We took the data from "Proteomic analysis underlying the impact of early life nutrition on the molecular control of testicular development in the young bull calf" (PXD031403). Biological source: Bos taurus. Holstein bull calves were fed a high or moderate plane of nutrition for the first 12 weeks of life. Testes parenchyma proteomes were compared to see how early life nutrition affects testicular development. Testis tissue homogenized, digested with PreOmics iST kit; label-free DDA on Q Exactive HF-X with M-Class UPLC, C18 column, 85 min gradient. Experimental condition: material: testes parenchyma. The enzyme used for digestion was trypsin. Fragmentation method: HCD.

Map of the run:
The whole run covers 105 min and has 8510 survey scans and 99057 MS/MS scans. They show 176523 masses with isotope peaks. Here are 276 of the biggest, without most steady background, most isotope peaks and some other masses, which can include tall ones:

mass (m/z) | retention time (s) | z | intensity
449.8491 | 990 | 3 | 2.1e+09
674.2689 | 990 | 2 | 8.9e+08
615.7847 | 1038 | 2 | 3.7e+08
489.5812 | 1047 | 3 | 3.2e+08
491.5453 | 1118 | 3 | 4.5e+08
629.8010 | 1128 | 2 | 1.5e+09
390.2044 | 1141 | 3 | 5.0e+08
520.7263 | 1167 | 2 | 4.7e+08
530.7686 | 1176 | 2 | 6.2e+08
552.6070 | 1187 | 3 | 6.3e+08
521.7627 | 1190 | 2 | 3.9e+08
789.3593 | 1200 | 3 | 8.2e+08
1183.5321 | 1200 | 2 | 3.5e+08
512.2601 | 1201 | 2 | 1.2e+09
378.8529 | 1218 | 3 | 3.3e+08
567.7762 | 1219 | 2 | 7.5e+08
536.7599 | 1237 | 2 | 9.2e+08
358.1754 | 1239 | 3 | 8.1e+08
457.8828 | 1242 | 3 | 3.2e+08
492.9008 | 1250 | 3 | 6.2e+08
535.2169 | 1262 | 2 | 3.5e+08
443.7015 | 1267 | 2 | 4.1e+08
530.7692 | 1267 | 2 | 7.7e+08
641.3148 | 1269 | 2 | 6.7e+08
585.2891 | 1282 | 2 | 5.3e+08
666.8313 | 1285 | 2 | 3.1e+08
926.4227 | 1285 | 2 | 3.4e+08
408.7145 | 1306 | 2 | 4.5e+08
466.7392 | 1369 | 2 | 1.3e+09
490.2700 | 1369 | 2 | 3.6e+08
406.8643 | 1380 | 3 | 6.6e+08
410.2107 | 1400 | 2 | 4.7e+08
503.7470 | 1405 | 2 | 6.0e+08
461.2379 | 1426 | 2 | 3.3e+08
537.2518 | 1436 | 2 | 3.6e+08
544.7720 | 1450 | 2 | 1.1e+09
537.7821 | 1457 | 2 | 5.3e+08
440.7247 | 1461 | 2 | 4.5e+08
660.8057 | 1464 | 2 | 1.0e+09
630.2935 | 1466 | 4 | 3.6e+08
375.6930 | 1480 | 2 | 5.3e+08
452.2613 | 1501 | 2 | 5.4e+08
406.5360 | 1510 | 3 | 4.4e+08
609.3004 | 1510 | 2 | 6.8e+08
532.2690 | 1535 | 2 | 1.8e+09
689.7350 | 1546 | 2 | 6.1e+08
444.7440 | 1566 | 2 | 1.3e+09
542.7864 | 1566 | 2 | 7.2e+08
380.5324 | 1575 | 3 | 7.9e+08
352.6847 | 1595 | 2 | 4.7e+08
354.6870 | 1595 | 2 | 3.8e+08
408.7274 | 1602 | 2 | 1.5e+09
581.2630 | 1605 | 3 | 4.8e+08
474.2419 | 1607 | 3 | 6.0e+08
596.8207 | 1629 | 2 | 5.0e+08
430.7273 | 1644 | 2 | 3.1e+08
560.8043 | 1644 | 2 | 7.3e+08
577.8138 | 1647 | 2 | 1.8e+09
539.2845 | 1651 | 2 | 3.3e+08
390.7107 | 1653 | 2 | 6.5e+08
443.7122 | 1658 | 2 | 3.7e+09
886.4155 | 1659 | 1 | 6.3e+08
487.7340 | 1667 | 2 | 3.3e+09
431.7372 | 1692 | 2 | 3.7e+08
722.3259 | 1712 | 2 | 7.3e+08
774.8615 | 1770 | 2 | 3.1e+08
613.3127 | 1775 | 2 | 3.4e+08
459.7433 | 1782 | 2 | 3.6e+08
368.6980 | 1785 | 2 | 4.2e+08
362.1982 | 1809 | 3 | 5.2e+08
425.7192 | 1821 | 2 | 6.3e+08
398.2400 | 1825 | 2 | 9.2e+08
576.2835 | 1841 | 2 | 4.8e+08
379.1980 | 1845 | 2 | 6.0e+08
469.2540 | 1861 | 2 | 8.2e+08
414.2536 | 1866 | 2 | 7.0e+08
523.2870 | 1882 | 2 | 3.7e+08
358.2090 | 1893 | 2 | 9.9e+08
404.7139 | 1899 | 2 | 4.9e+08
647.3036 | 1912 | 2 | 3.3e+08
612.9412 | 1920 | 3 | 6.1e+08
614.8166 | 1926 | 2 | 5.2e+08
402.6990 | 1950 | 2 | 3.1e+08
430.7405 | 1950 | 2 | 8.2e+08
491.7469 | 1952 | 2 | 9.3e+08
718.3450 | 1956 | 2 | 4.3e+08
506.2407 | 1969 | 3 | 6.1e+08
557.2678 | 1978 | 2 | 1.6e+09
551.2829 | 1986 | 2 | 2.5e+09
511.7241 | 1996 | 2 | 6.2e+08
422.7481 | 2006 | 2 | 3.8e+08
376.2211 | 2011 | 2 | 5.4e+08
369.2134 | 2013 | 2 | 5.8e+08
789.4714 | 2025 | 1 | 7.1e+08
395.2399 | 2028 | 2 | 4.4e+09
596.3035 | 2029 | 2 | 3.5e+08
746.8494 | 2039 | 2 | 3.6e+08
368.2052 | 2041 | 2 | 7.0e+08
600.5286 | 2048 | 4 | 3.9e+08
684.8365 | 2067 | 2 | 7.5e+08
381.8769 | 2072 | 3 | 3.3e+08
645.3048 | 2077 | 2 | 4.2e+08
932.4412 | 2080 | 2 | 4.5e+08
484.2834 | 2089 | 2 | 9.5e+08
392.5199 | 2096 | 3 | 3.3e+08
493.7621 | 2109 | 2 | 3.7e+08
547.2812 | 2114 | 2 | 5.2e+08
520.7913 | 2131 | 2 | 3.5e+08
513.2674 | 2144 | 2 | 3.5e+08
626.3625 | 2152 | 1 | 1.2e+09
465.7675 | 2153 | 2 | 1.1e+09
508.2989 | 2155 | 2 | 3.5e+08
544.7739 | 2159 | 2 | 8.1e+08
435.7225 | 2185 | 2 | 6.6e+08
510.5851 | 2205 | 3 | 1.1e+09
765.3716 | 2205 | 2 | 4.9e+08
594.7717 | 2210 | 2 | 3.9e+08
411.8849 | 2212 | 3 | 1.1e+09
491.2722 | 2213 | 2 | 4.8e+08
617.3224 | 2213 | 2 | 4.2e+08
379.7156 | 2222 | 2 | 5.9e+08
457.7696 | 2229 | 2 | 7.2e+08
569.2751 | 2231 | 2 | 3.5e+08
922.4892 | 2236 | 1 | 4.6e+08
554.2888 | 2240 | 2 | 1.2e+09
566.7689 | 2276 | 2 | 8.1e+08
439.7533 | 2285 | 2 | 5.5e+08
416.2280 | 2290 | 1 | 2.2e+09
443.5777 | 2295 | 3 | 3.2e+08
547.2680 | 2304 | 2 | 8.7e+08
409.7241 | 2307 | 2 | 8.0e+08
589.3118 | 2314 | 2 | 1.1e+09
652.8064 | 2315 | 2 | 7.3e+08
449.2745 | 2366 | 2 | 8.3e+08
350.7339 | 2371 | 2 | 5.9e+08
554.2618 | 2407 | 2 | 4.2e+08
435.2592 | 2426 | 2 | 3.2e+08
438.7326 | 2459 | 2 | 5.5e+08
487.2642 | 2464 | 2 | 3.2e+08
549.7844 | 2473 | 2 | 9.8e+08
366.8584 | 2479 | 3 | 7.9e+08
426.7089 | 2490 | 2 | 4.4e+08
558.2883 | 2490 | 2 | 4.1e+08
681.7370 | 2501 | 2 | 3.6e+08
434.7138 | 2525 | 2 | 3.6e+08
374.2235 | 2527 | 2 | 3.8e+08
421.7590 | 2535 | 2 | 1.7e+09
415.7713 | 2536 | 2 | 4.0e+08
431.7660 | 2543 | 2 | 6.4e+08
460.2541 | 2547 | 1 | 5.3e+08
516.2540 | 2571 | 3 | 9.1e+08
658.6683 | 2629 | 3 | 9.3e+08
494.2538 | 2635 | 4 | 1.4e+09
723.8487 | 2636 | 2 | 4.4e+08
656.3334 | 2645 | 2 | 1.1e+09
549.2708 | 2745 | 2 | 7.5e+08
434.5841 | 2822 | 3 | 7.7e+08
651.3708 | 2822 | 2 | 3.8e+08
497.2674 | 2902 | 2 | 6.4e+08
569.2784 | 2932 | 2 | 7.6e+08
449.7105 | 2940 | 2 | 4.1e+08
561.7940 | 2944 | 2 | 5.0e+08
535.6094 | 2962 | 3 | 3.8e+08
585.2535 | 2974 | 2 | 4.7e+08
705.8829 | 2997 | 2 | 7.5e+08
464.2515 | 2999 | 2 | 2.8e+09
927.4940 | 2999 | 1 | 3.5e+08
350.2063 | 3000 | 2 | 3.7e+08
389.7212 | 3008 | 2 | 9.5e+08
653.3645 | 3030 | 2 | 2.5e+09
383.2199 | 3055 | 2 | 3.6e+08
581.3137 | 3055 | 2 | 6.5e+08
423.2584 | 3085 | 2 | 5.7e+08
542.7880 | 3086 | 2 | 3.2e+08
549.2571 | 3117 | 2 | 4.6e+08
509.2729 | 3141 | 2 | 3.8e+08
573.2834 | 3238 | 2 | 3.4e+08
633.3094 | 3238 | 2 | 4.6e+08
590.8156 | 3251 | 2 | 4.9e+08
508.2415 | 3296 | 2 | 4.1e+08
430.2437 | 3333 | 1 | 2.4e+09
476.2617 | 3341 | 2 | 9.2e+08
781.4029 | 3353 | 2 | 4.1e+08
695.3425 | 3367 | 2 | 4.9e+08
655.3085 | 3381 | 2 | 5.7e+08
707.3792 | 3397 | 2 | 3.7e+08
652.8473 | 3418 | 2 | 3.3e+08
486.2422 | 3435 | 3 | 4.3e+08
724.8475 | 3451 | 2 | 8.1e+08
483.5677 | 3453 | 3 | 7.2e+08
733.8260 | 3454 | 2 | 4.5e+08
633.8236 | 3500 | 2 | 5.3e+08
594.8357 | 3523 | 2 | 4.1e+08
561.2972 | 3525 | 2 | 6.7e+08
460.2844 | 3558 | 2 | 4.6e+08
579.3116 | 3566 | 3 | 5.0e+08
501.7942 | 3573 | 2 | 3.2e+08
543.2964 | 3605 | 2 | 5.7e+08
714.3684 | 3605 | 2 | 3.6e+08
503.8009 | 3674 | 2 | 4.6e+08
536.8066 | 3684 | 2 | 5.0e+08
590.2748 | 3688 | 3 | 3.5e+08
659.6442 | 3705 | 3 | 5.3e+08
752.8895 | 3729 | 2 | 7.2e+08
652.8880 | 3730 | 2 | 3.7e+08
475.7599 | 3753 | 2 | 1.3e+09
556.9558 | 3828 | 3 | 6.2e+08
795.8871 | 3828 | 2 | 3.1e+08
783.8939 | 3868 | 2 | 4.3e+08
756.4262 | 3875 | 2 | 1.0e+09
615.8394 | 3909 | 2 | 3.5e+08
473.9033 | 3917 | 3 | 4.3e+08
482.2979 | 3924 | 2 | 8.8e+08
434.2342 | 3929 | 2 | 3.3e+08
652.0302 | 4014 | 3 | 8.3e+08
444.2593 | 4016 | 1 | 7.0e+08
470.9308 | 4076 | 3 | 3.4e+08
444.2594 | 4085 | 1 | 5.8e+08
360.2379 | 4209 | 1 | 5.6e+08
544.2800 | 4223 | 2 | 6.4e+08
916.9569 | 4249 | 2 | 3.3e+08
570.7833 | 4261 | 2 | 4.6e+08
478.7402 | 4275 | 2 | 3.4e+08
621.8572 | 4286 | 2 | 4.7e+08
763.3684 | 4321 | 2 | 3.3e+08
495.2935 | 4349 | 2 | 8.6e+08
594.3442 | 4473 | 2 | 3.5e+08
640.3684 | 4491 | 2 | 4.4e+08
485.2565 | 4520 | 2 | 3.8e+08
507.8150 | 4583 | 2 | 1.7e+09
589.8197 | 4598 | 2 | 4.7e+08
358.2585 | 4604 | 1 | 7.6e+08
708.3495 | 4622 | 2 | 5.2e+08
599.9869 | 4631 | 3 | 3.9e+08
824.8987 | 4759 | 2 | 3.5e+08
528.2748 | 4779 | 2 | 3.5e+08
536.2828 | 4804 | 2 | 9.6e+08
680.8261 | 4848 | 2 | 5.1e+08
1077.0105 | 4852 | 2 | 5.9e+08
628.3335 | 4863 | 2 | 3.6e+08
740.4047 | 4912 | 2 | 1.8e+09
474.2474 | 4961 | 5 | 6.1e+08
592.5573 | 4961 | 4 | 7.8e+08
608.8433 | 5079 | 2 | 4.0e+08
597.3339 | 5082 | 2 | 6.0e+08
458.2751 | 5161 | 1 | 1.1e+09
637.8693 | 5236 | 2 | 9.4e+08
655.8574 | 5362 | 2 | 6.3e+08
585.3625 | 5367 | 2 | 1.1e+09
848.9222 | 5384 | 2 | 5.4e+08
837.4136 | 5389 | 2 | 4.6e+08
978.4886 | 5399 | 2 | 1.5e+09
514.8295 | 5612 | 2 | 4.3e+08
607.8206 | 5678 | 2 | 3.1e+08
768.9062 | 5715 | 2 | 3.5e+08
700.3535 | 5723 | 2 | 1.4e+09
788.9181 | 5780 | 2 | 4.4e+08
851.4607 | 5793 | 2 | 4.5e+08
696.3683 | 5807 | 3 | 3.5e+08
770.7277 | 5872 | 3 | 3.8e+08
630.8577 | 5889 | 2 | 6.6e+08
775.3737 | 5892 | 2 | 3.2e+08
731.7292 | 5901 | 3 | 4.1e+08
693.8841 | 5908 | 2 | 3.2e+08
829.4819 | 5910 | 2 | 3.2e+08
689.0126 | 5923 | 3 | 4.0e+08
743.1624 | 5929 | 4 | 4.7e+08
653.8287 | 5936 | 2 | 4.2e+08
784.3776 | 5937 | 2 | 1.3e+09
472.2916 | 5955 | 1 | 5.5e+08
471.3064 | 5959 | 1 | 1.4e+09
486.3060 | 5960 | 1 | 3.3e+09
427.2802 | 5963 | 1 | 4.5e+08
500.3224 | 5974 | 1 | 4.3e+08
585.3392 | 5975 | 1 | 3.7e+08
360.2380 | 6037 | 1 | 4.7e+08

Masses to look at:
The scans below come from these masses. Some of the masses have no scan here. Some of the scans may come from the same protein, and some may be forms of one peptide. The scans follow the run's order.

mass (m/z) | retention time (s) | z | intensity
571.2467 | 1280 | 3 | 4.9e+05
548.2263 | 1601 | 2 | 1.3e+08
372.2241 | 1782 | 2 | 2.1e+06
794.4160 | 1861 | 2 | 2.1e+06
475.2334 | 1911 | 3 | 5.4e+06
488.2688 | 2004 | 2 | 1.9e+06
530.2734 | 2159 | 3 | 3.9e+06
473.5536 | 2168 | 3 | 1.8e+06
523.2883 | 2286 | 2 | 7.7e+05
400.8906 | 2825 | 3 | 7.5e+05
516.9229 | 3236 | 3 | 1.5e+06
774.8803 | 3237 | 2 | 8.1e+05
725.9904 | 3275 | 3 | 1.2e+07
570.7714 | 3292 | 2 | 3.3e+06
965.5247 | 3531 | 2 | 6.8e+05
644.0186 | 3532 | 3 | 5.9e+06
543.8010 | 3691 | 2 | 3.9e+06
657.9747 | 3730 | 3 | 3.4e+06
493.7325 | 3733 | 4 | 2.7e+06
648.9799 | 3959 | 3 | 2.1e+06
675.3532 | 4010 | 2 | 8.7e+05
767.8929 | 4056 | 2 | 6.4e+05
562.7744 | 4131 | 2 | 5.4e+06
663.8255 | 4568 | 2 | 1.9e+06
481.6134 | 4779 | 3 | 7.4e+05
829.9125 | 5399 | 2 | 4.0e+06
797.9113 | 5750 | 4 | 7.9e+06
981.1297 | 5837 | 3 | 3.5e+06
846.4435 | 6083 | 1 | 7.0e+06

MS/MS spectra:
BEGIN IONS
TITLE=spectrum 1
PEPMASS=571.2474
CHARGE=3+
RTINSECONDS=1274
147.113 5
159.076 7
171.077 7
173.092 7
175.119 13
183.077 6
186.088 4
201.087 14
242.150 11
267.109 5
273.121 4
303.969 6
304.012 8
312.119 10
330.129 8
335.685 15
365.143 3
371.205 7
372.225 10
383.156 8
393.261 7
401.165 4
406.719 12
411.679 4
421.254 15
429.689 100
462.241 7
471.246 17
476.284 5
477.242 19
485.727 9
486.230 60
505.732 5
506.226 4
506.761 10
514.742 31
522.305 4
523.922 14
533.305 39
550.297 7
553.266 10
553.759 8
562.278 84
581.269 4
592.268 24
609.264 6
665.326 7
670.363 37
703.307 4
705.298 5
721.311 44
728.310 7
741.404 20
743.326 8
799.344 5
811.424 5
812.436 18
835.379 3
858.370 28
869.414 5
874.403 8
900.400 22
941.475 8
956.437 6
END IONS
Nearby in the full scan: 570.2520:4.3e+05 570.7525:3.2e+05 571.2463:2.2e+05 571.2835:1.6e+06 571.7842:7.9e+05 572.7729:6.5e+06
Peak identities: none
Suggested sequence: unknown

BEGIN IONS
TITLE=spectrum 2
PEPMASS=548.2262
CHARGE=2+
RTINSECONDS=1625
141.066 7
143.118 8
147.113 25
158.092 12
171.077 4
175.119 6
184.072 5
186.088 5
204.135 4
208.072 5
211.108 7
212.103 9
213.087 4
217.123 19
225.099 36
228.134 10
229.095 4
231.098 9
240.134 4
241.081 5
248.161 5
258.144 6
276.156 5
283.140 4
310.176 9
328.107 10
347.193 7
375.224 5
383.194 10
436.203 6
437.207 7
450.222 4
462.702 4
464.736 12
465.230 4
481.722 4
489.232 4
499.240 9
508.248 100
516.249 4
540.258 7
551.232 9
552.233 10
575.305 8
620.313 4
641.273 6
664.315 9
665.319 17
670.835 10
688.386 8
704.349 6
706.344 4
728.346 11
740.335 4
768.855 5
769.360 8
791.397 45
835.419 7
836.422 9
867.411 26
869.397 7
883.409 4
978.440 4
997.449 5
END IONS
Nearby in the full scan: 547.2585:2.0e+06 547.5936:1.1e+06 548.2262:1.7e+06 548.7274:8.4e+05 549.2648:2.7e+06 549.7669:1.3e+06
Peak identities: none
Suggested sequence: no peptide assigned

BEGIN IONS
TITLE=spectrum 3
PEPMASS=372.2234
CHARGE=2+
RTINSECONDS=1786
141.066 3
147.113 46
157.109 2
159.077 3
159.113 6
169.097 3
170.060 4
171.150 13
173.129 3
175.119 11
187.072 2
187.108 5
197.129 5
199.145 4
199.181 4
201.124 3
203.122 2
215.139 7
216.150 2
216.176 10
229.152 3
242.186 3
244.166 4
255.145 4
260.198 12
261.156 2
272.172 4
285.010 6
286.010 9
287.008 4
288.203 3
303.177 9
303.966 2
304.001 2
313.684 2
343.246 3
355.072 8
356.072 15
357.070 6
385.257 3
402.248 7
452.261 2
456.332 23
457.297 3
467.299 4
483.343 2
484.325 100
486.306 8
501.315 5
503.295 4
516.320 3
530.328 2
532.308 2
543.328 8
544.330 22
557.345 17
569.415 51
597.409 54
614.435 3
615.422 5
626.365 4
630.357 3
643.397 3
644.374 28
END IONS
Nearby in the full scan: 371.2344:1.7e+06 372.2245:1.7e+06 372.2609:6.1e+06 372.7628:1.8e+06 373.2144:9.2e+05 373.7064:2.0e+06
Peak identities:
- 175.119: y1 +R
- 272.172: y2 +P
- 385.257: y3 +L
- 486.306: y4 +T
- 557.345: y5 +A
- 644.374: y6 +S
- 187.108: b2 +VS
- 157.109: y1-H2O
- 255.145: y2-NH3
- 626.365: y6-H2O
- 313.684: y6-H2O²⁺
- 169.097: b2-H2O
- 159.113: a2
Suggested sequence: VSATLPR, almost certain

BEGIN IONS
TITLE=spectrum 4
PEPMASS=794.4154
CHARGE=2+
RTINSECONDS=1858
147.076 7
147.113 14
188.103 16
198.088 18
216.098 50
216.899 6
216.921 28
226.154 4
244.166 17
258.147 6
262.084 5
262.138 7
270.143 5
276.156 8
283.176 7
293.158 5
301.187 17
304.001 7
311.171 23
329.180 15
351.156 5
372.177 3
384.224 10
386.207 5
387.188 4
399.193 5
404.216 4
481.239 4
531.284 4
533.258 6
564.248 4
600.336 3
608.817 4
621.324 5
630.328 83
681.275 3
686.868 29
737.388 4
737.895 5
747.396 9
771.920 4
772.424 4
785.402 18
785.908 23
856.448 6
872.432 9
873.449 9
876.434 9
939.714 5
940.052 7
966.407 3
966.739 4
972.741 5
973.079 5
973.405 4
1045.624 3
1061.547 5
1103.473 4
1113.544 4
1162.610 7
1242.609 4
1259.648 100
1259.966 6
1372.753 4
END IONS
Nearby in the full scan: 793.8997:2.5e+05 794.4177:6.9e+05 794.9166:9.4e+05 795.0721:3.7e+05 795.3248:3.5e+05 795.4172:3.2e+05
Peak identities:
- 147.113: y1 +K
- 276.156: y2 +E
- 404.216: y3 +Q
- 533.258: y4 +E
- 747.396: y6 +TI
- 876.434: y7 +E
- 1061.547: y8 +K[Carbamidomethyl]
- 531.284: y8²⁺
- 1162.610: y9 +T
- 1259.648: y10 +P
- 630.328: y10²⁺
- 1372.753: y11 +L
- 686.868: y11²⁺
- 737.388: y12²⁺ +T
- 216.098: b2 +NT
- 329.180: b3 +L
- 258.147: y2-H2O
- 386.207: y3-H2O
- 387.188: y3-NH3
- 1242.609: y10-NH3
- 621.324: y10-H2O²⁺
- 198.088: b2-H2O
- 311.171: b3-H2O
- 188.103: a2
- 301.187: a3
- 785.402: prec-H2O²⁺
- 785.908: prec-NH3²⁺
- 384.224: internal PTK[Carbamidomethyl]
- 737.895: y12²⁺+i
Suggested sequence: NTLPTK[Carbamidomethyl]ETIEQEK, more likely than not

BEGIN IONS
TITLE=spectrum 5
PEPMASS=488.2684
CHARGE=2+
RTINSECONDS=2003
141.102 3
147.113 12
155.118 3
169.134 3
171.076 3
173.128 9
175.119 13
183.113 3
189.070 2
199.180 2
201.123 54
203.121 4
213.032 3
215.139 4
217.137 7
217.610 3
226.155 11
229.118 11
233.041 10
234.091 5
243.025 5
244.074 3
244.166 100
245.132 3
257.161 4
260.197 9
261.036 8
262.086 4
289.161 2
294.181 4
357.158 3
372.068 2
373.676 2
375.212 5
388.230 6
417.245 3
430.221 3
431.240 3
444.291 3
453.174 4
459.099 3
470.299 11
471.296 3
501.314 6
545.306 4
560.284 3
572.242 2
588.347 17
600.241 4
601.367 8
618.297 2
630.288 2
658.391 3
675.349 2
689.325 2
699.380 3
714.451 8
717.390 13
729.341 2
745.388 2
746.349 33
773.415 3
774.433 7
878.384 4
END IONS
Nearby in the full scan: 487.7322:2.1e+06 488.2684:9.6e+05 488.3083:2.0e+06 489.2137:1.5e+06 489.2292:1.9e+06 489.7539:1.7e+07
Peak identities:
- 147.113: y1 +K
- 417.245: y4 +AQA
- 601.367: y6 +LA
- 714.451: y7 +L
- 262.086: b2 +C[Carbamidomethyl]T
- 201.123: y2-NH3
- 244.074: b2-H2O
- 357.158: b3-H2O
- 234.091: a2
Suggested sequence: C[Carbamidomethyl]TLLAAQAK, almost certain
Probable second peptide in the scan: DLGEEHFK, 2+, precursor 487.73. Ions: b2 229.118, y2 294.181, y3 431.240, y4 560.284, y5 689.325, y6 746.349

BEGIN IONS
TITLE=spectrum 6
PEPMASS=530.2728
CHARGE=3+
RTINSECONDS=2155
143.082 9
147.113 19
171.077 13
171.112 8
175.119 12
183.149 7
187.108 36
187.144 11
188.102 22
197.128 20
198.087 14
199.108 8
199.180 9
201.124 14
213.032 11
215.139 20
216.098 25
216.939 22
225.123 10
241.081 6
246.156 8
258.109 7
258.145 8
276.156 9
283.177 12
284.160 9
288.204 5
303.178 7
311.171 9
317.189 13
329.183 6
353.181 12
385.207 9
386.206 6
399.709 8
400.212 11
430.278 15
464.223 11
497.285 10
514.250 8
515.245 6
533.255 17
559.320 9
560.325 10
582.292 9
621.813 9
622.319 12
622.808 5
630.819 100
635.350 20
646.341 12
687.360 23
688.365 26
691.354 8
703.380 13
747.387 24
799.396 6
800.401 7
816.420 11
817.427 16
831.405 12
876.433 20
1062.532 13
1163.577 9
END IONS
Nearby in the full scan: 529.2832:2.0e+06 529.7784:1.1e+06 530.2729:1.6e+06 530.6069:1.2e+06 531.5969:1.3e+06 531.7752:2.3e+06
Peak identities:
- 147.113: y1 +K
- 276.156: y2 +E
- 533.255: y4 +EQ
- 646.341: y5 +I
- 747.387: y6 +T
- 876.433: y7 +E
- 1062.532: y8 +K[Carboxymethyl]
- 1163.577: y9 +T
- 582.292: y9²⁺
- 630.819: y10²⁺ +P
- 687.360: y11²⁺ +L
- 216.098: b2 +NT
- 329.183: b3 +L
- 258.145: y2-H2O
- 386.206: y3-H2O
- 515.245: y4-H2O
- 621.813: y10-H2O²⁺
- 198.087: b2-H2O
- 311.171: b3-H2O
- 188.102: a2
- 171.112: internal PT-CO
- 187.144: internal TL-CO
- 197.128: internal TL-H2O
- 199.108: internal PT
- 215.139: internal TL
- 258.109: internal EQ
- 385.207: internal PTK[Carboxymethyl]
- 514.250: internal PTK[Carboxymethyl]E
- 622.319: y10-H2O²⁺+i
Suggested sequence: NTLPTK[Carboxymethyl]ETIEQEK, more likely than not

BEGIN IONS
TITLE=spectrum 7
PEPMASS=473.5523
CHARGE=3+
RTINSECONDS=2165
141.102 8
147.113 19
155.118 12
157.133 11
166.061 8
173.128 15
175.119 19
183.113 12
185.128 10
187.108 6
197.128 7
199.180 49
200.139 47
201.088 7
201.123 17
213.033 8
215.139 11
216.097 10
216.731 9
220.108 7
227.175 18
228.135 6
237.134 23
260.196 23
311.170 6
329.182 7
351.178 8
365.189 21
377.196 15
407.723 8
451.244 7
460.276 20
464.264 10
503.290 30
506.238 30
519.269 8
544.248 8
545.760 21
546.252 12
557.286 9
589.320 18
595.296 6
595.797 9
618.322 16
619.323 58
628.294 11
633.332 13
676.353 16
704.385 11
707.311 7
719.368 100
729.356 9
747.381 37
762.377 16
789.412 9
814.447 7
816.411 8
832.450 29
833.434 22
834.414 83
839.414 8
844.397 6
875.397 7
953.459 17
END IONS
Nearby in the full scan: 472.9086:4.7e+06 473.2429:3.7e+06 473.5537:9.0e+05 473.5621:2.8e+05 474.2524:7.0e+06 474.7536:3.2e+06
Peak identities:
- 175.119: y1 +R
- 875.397: y8
- 628.294: y12²⁺
- 544.248: b5
Suggested sequence: YGVSHGDAEAAWR, highly likely
Probable second peptide in the scan: NIVHNYSEAEIK, 3+, precursor 472.91. Ions: y1 147.113, b2 228.135, y2 260.196, y4 460.276, b4 464.264, y5 589.320, y6 676.353, y7 839.414, y8 953.459

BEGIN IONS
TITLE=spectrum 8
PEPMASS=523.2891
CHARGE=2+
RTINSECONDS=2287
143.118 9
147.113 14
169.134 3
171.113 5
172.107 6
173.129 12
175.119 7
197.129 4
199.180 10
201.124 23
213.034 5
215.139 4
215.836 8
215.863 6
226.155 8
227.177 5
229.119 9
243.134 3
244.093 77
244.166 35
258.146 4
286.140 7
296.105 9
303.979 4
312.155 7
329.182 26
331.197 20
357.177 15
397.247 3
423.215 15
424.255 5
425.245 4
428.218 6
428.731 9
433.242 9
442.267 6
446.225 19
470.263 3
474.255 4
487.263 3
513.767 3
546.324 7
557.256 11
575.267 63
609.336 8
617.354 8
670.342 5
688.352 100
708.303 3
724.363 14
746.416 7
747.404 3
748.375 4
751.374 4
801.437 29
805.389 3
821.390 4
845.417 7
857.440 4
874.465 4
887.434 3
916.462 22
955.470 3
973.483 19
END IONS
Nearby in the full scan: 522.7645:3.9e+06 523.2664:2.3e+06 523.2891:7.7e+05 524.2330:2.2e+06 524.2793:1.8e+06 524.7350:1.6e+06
Peak identities:
- 147.113: y1 +K
- 433.242: y5
- 546.324: y6 +L
- 617.354: y7 +A
- 746.416: y8 +E
- 874.465: y9 +Q
- 171.113: b2 +GL
- 428.218: b4 +QE
- 857.440: y9-NH3
- 428.731: y9-H2O²⁺
- 143.118: a2
Suggested sequence: GLQEALGAGTK picked at isotope +1, highly likely

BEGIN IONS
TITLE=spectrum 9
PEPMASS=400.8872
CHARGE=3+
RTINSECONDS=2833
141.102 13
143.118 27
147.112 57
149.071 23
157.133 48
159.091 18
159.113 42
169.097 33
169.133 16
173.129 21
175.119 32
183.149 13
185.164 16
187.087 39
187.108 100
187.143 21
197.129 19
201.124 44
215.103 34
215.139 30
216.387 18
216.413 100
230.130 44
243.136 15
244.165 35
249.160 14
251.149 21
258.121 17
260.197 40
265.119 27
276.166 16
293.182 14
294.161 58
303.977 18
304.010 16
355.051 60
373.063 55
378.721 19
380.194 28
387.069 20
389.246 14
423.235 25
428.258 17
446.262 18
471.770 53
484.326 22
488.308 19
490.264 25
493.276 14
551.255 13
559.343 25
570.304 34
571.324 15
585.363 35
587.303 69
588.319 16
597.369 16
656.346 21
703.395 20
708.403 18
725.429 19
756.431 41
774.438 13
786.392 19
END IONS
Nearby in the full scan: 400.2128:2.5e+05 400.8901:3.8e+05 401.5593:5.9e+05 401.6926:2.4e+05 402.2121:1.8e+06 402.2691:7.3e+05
Peak identities:
- 147.112: y1 +K
- 389.246: y3 +LE
- 703.395: y6 +SLN
- 774.438: y7 +A
- 197.129: b2 +VP
- 243.136: y4-H2O²⁺
- 756.431: y7-H2O
- 378.721: y7-H2O²⁺
- 169.133: a2
Suggested sequence: VPETASLNLEK, more likely than not or DVLQGELEAVK, less likely
The fragments do not clearly separate these candidates.

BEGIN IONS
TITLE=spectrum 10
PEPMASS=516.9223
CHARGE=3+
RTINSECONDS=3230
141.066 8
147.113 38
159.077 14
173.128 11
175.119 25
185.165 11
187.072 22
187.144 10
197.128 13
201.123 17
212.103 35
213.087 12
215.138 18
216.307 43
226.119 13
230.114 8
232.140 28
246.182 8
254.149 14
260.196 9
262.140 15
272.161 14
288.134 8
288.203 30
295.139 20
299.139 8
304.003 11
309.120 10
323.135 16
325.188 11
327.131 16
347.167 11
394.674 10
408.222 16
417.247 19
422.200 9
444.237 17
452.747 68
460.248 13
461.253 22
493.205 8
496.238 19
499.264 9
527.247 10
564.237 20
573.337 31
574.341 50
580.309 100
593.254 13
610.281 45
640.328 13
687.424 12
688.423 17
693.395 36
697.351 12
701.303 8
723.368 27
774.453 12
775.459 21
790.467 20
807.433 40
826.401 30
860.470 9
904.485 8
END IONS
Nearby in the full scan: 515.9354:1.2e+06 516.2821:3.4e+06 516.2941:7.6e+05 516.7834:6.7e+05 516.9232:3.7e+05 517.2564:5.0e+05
Peak identities:
- 147.113: y1 +K
- 262.140: y2 +D
- 496.238: y4 +SF
- 610.281: y5 +N
- 723.368: y6 +I
- 187.072: b2 +AD
- 527.247: b5 +KPD
- 640.328: b6 +L
- 697.351: b7 +G
- 826.401: b8 +E
- 593.254: y5-NH3
- 159.077: a2
Suggested sequence: ADKPDLGEINSFDK, almost certain
Probable second peptide in the scan: AGPNIYELR, 2+, precursor 516.78. Ions: y1 175.119, b3 226.119, y2 288.203, y3 417.247, y4 580.309, y5 693.395, y6 807.433, y7 904.485

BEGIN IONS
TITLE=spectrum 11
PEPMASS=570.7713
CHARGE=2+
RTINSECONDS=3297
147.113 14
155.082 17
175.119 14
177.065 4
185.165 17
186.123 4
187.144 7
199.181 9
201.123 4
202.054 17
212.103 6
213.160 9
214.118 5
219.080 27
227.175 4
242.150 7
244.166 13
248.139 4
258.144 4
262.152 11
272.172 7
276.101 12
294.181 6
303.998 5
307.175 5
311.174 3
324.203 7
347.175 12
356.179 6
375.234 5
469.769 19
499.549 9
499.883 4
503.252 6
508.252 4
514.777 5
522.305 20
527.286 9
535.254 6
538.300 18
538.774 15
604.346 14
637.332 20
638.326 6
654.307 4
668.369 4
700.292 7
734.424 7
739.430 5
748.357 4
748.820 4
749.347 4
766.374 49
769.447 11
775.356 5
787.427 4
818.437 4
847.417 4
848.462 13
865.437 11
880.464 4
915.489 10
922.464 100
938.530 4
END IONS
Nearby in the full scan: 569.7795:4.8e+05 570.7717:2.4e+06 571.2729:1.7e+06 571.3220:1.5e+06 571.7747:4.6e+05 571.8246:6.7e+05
Peak identities:
- 175.119: y1 +R
- 262.152: y2 +S
- 375.234: y3 +I
- 522.305: y4 +F
- 637.332: y5 +D
- 766.374: y6 +E
- 865.437: y7 +V
- 922.464: y8 +G
- 535.254: y9²⁺ +M[Oxidation]
- 219.080: b2 +AM[Oxidation]
- 276.101: b3 +G
- 748.357: y6-H2O
- 749.347: y6-NH3
- 503.252: y9-CH4SO²⁺
- 155.082: b2-CH4SO
- 212.103: b3-CH4SO
- 311.174: b4-CH4SO
- 538.774: prec-CH4SO²⁺
- 201.123: internal IS
Suggested sequence: AM[Oxidation]GVEDFISR, almost certain

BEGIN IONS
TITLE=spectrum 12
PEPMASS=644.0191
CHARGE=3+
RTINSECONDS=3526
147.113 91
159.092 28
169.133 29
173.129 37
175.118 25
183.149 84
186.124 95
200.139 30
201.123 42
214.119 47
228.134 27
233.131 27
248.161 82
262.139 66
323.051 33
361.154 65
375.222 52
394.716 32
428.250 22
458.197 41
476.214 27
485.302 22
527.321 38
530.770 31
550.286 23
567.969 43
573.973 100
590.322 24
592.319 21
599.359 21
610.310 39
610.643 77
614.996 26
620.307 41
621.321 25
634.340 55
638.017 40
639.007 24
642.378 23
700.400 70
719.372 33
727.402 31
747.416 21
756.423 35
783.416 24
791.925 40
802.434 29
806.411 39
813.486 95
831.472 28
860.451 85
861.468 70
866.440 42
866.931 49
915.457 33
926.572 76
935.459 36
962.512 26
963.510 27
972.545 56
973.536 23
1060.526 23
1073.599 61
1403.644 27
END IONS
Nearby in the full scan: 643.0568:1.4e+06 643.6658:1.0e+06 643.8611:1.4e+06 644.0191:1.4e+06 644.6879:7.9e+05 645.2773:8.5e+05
Peak identities:
- 147.113: y1 +K
- 248.161: y2 +T
- 634.340: y6
- 747.416: y7 +L
- 861.468: y8 +N
- 962.512: y9 +T
- 550.286: y10²⁺ +H
- 727.402: y13²⁺ +ILQ
- 791.925: y14²⁺ +E
- 860.451: y15²⁺ +H
- 573.973: y15³⁺
- 590.322: b5
- 831.472: b7 +LQ
- 592.319: b10²⁺ +HTN
- 783.416: y14-NH3²⁺
- 183.149: a2
- 638.017: prec-H2O³⁺
- 963.510: y9+i
Suggested sequence: PIHEILQHTNLGSLETK, almost certain

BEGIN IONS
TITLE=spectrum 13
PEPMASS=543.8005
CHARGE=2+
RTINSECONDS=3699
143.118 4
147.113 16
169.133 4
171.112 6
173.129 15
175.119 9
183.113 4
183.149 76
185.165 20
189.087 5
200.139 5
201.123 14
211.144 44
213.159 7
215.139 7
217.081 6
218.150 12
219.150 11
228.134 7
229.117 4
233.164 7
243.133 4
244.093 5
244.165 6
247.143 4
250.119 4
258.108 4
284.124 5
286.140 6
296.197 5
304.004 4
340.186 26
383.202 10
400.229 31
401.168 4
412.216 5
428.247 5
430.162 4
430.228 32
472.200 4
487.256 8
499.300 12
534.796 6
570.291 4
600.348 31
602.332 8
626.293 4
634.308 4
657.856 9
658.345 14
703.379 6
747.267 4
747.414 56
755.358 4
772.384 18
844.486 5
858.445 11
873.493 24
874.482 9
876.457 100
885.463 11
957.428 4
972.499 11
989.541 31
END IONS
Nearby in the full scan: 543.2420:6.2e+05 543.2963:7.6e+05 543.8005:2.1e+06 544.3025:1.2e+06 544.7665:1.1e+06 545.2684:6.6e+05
Peak identities:
- 175.119: y1 +R
- 400.229: y3 +PQ
- 499.300: y4 +V
- 600.348: y5 +T
- 747.414: y6 +F
- 876.457: y7 +E
- 989.541: y8 +L
- 211.144: b2 +PL
- 340.186: b3 +E
- 487.256: b4 +F
- 383.202: y3-NH3
- 858.445: y7-H2O
- 570.291: b5-H2O
- 183.149: a2
- 534.796: prec-H2O²⁺
- 173.129: internal TV-CO
- 183.113: internal TV-H2O
- 201.123: internal TV
- 215.139: internal LE-CO
- 243.133: internal LE
Suggested sequence: PLEFTVPQR, almost certain

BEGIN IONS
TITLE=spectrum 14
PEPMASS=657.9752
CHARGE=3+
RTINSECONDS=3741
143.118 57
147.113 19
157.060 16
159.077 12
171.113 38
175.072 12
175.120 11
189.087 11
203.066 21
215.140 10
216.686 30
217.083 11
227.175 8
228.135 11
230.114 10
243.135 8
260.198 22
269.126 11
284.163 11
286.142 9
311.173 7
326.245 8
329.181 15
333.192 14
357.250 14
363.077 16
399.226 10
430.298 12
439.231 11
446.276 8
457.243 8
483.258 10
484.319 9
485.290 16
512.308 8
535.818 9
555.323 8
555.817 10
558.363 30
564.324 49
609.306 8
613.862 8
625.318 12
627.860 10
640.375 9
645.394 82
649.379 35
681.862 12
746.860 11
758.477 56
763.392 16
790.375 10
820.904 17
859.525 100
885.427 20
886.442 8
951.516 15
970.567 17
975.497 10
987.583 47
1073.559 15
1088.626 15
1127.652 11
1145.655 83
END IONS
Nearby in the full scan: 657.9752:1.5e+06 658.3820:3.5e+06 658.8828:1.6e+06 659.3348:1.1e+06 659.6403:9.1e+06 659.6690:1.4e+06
Peak identities:
- 147.113: y1 +K
- 625.318: y10²⁺
- 681.862: y11²⁺ +L
- 763.392: y12²⁺ +Y
- 820.904: y13²⁺ +D
- 885.427: y14²⁺ +E
- 203.066: b2 +SD
- 175.072: a2
Suggested sequence: SDEDYLYREELAGFHK, highly likely
Probable second peptide in the scan: AVGTQTLSGAGLLK, 2+, precursor 658.38. Ions: b2 171.113, b3 228.135, y2 260.198, b4 329.181, y4 430.298, b5 457.243, y6 558.363, y7 645.394, y8 758.477, y9 859.525, y10 987.583, y11 1088.626, y12 1145.655

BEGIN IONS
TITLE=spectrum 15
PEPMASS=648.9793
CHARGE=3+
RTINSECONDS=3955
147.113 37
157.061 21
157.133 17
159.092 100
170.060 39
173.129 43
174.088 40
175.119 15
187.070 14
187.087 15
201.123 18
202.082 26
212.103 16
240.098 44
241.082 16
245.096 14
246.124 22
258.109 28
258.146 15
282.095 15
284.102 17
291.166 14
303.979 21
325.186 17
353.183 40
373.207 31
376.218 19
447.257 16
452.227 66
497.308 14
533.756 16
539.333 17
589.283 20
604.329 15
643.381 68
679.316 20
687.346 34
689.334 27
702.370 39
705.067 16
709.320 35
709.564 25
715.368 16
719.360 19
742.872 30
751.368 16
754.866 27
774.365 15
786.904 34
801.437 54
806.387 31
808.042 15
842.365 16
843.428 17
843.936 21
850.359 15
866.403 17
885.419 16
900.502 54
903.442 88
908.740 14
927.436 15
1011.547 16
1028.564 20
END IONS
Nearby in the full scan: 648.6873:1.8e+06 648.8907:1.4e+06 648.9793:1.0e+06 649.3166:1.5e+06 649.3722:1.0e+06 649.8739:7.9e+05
Peak identities:
- 147.113: y1 +K
- 604.329: y6
- 719.360: y7 +D
- 806.387: y8 +S
- 903.442: y9 +P
- 452.227: y9²⁺
- 533.756: y10²⁺ +Y
- 201.123: b2 +SI
- 258.146: y2-H2O
- 173.129: a2
- 679.316: internal PM[Oxidation]STVF
Suggested sequence: SIPM[Oxidation]STVFYPSDGVATEK, highly likely
Probable second peptide in the scan: LGVQVVITDPEK, 2+, precursor 649.37. Ions: y3 373.207, b5 497.308, y5 589.283, y6 702.370, y7 801.437, y8 900.502, y9 1028.564

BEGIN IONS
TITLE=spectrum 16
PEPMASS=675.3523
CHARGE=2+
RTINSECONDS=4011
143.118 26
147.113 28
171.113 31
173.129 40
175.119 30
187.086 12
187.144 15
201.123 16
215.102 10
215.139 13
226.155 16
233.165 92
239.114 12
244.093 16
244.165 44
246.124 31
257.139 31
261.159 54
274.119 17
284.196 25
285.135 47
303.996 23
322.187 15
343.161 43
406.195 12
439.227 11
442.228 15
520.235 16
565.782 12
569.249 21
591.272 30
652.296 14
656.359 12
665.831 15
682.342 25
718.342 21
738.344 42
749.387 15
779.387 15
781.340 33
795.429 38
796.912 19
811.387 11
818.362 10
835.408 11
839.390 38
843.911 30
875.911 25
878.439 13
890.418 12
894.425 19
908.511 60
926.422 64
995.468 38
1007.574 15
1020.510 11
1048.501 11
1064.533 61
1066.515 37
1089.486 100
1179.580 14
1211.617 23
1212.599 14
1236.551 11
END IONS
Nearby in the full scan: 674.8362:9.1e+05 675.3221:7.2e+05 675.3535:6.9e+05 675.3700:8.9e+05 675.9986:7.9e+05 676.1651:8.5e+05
Peak identities:
- 147.113: y1 +K
- 652.296: y6
- 781.340: y7 +E
- 894.425: y8 +L
- 995.468: y9 +T
- 1066.515: y10 +A
- 1179.580: y11 +L
- 171.113: b2 +AV
- 284.196: b3 +L
- 1048.501: y10-H2O
- 143.118: a2
Suggested sequence: AVLATLETMDTGK, almost certain

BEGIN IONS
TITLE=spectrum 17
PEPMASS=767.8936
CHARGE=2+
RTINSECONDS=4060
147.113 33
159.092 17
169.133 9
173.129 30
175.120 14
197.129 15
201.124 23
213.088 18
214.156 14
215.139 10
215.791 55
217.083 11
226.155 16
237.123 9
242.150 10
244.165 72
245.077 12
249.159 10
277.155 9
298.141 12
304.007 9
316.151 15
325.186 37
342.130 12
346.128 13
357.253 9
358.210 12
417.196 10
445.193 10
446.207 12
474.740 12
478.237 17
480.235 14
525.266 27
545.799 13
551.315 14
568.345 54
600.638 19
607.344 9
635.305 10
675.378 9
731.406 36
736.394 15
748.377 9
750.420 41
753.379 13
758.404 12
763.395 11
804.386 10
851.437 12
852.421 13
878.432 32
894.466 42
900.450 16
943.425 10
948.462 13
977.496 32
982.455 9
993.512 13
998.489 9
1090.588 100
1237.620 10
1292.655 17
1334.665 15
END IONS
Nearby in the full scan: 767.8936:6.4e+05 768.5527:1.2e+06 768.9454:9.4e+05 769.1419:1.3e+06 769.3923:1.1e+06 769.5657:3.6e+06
Peak identities:
- 175.120: y1 +R
- 731.406: y7
- 894.466: y8 +Y
- 1090.588: y10 +PV
- 545.799: y10²⁺
- 1334.665: y12 +DE
- 201.124: b2 +VT
- 316.151: b3 +D
- 445.193: b4 +E
- 804.386: b7 +PVY
- 298.141: b3-H2O
- 173.129: a2
- 417.196: a4
- 342.130: internal DEP
- 346.128: internal TDE
Suggested sequence: VTDEPVYGASILDR, highly likely

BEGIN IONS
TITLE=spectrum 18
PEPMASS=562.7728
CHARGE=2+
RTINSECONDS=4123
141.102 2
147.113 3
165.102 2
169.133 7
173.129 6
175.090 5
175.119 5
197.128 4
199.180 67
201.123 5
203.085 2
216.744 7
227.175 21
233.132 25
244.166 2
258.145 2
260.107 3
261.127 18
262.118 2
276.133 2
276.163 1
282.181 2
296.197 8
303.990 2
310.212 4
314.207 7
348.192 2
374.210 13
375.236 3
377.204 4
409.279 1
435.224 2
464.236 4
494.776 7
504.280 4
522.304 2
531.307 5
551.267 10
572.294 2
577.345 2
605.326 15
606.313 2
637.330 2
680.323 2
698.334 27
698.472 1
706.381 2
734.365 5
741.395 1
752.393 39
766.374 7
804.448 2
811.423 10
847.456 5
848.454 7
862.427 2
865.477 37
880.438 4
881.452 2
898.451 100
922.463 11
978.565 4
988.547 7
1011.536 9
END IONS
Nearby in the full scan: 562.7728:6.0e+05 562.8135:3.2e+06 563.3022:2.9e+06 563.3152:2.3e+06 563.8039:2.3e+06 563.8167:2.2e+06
Relative to scan 11, the neutral mass is about 16.00 Da lighter. Recurring here: scan 11's y1, y3, y4, y5, y6 and y8. Shifted by that mass: that scan's b2 to 203.085, b3 to 260.107.
Peak identities:
- 175.119: y1 +R
- 375.236: y3 +IS
- 522.304: y4 +F
- 637.330: y5 +D
- 766.374: y6 +E
- 922.463: y8 +GV
- 203.085: b2 +AM
- 260.107: b3 +G
- 175.090: a2
Suggested sequence: AMGVEDFISR, highly likely
Probable second peptide in the scan: IISIFSSTEK, 2+, precursor 562.81. Ions: y1 147.113, b2 227.175, b3 314.207, y3 377.204, y4 464.236, y5 551.267, y6 698.334, y7 811.423, y8 898.451, y9 1011.536

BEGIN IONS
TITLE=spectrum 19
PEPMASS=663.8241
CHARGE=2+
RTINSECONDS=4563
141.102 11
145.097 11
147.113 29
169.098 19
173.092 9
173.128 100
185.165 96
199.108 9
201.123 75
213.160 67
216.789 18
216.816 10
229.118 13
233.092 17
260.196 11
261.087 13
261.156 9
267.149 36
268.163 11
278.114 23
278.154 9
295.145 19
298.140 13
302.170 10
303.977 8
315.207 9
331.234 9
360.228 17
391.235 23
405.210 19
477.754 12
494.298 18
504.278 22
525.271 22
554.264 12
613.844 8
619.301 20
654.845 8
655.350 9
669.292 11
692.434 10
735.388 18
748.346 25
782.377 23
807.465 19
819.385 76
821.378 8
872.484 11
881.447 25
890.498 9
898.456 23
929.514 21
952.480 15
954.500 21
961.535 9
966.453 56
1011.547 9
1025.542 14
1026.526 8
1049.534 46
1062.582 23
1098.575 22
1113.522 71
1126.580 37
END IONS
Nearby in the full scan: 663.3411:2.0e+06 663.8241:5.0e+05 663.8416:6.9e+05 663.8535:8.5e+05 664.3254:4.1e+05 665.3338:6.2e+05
Peak identities:
- 147.113: y1 +K
- 278.154: y2 +M
- 554.264: y4 +FE
- 669.292: y5 +D
- 782.377: y6 +I
- 881.447: y7 +V
- 952.480: y8 +A
- 1049.534: y9 +P
- 525.271: y9²⁺
- 278.114: b2 +YN
- 261.087: b2-NH3
Suggested sequence: YNPAVIDFEMK, almost certain

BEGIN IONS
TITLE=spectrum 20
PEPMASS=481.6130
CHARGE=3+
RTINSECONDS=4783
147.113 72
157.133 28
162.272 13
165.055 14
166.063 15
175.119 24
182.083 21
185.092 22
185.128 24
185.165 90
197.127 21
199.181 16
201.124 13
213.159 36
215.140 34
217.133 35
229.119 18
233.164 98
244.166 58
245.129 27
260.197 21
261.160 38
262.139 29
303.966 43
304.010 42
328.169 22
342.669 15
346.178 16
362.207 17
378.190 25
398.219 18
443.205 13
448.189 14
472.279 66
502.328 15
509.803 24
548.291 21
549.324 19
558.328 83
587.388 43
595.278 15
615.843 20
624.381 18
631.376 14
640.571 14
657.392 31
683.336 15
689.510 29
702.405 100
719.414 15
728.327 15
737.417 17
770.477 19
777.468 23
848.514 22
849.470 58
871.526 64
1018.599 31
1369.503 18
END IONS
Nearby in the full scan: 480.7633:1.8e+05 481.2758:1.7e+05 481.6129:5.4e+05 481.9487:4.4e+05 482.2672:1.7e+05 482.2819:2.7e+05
Peak identities:
- 147.113: y1 +K
- 262.139: y2 +D
- 472.279: y4 +PL
- 657.392: y5 +K[Carbamidomethyl]
- 770.477: y6 +I
- 871.526: y7 +T
- 1018.599: y8 +F
- 509.803: y8²⁺
- 558.328: y9²⁺ +P
- 615.843: y10²⁺ +D
- 213.159: b2 +VL
- 549.324: y9-H2O²⁺
- 185.165: a2
- 346.178: internal PFT
- 362.207: internal FTI
Suggested sequence: VLDPFTIK[Carbamidomethyl]PLDK, highly likely

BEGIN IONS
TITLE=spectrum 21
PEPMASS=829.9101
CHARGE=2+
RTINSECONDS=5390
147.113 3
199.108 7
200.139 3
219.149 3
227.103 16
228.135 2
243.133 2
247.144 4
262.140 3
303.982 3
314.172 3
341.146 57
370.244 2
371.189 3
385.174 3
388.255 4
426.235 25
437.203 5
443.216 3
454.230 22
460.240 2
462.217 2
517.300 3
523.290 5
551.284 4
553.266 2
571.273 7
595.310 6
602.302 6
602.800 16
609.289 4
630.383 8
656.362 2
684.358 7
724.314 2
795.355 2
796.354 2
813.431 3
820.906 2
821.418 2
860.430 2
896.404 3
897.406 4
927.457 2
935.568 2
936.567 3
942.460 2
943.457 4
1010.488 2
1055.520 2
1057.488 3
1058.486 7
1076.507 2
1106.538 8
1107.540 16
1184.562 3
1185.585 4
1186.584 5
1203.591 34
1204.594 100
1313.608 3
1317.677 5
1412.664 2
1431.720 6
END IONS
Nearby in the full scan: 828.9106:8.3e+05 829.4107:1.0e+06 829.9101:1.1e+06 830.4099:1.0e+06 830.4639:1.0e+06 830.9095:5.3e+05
Peak identities:
- 927.457: y7
- 1055.520: y8 +Q
- 1184.562: y9 +E
- 1313.608: y10 +E
- 1412.664: y11 +V
- 247.144: b2 +VF
- 219.149: a2
- 820.906: prec-H2O²⁺
Suggested sequence: VFVEEQVYDEFVR, highly likely

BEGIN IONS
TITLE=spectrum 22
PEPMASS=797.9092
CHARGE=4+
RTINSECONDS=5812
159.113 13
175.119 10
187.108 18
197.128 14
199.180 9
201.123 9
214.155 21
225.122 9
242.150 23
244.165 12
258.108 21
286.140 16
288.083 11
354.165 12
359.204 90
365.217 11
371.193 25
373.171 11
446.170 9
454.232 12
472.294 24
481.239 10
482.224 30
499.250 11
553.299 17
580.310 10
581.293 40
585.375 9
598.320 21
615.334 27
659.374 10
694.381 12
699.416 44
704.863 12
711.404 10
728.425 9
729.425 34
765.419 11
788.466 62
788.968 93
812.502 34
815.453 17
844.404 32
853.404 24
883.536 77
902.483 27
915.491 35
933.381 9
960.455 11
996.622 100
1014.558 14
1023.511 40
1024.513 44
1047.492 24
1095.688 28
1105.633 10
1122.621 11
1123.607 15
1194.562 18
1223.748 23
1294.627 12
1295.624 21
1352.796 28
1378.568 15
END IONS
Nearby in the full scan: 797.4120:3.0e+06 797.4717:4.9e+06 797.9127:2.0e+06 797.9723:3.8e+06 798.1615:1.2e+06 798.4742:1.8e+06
Peak identities:
- 175.119: y1 +R
- 729.425: y7
- 365.217: y7²⁺
- 915.491: y9 +GE
- 1014.558: y10 +V
- 199.180: a2
Suggested sequence: ILTVEDHYYEGGIGEAVASAVVGEPGVTVTR, about even
Probable second peptide in the scan: QLEQVIAINLLPSR, 2+, precursor 797.47. Ions: b2 242.150, y3 359.204, b3 371.193, b4 499.250, y5 585.375, b5 598.320, y6 699.416, b6 711.404, y7 812.502, y8 883.536, y9 996.622, y10 1095.688, y11 1223.748, y12 1352.796

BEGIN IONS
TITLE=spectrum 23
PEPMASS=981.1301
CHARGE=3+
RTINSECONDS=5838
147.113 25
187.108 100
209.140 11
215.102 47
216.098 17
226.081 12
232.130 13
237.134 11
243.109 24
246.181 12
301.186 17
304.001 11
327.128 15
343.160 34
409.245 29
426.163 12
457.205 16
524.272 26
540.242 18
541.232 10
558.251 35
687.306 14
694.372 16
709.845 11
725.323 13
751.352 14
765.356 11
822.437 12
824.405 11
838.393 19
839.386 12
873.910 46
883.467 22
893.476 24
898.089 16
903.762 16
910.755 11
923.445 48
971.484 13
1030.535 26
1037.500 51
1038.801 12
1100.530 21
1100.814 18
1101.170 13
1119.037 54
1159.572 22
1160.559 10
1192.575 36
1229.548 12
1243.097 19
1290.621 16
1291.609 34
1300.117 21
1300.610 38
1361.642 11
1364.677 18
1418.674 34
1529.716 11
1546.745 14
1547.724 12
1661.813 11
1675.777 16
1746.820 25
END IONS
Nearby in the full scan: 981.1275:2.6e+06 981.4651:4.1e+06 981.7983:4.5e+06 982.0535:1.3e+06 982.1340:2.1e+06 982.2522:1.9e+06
Peak identities:
- 147.113: y1 +K
- 246.181: y2 +V
- 409.245: y3 +Y
- 524.272: y4 +D
- 694.372: y6 +AV
- 822.437: y7 +Q
- 893.476: y8 +A
- 1030.535: y9 +H
- 1159.572: y10 +E
- 1290.621: y11 +M
- 1361.642: y12 +A
- 1418.674: y13 +G
- 709.845: y13²⁺
- 1546.745: y14 +Q
- 1675.777: y15 +E
- 838.393: y15²⁺
- 1746.820: y16 +A
- 873.910: y16²⁺
- 923.445: y17²⁺ +V
- 1037.500: y19²⁺ +DI
- 1119.037: y20²⁺ +Y
- 1192.575: y21²⁺ +F
- 1243.097: y22²⁺ +T
- 1300.117: y23²⁺ +N
- 215.102: b2 +DV
- 343.160: b3 +Q
- 457.205: b4 +N
- 558.251: b5 +T
- 1529.716: y14-NH3
- 765.356: y14-NH3²⁺
- 971.484: y18-NH3²⁺
- 1291.609: y23-NH3²⁺
- 540.242: b5-H2O
- 541.232: b5-NH3
- 687.306: b6-H2O
- 187.108: a2
- 216.098: internal NT
- 243.109: internal QN
- 1300.610: y23²⁺+i
Suggested sequence: DVQNTFYDIVAEQGAMEHAQAVDYVK, almost certain

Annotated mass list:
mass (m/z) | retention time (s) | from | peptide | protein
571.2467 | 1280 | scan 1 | unknown | -
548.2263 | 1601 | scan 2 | unknown | -
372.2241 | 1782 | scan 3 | VSATLPR | LMO7
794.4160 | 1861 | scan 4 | NTLPTK[Carbamidomethyl]ETIEQEK (uncertain) | TMSB10, if the peptide is right
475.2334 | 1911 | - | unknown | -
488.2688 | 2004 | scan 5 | C[Carbamidomethyl]TLLAAQAK | ANKFY1
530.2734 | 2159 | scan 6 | NTLPTK[Carboxymethyl]ETIEQEK (uncertain) | TMSB10, if the peptide is right
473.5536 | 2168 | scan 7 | YGVSHGDAEAAWR | NAGLU
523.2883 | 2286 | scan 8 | GLQEALGAGTK picked at isotope +1 | AKAP13
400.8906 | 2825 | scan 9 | VPETASLNLEK (uncertain) | TXNRD2, if the peptide is right
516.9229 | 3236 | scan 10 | ADKPDLGEINSFDK | TMSB10
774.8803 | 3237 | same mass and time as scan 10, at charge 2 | ADKPDLGEINSFDK | TMSB10
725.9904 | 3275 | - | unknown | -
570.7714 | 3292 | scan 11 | AM[Oxidation]GVEDFISR | C8A
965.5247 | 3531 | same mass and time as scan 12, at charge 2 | PIHEILQHTNLGSLETK | C8A
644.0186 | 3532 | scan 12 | PIHEILQHTNLGSLETK | C8A
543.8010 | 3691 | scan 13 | PLEFTVPQR | TXNRD2
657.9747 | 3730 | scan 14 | SDEDYLYREELAGFHK | POR
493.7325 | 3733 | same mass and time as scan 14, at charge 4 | SDEDYLYREELAGFHK | POR
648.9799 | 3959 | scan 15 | SIPM[Oxidation]STVFYPSDGVATEK | TKT
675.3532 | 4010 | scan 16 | AVLATLETMDTGK | ALDH1A3
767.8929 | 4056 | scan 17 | VTDEPVYGASILDR | AKAP13
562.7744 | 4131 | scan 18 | AMGVEDFISR | C8A
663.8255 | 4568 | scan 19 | YNPAVIDFEMK | C8A
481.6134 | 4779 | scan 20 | VLDPFTIK[Carbamidomethyl]PLDK | TKT
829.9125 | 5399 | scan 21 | VFVEEQVYDEFVR | ALDH1A3
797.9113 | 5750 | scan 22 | ILTVEDHYYEGGIGEAVASAVVGEPGVTVTR (uncertain) | TKT, if the peptide is right
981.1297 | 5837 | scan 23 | DVQNTFYDIVAEQGAMEHAQAVDYVK | POR
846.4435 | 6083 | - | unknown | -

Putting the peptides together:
- Scans 8 and 17: 2 peptides of A-kinase anchoring protein 13 (AKAP13, A0A3Q1MRE3). These scans cover residues 592-605 and 1144-1154 of its 2844 residues.
- Scans 11, 12, 18 and 19: 3 peptides of Complement component 8, alpha polypeptide (C8A, Q2KIH5). These scans cover residues 418-427 and 457-484 of its 589 residues.
- Scans 14 and 23: 2 peptides of NADPH--cytochrome P450 reductase (POR, Q3SYT8). These scans cover residues 569-584 and 639-664 of its 678 residues.
- Scans 15 and 20: 2 peptides of Transketolase (TKT, Q6B855). These scans cover residues 439-456 and 531-542 of its 623 residues. Scan 22 may belong here too.
- Scans 16 and 21: 2 peptides of Aldehyde dehydrogenase 1A1 (ALDH1A3, F1MHR3). These scans cover residues 112-124 and 320-332 of its 512 residues.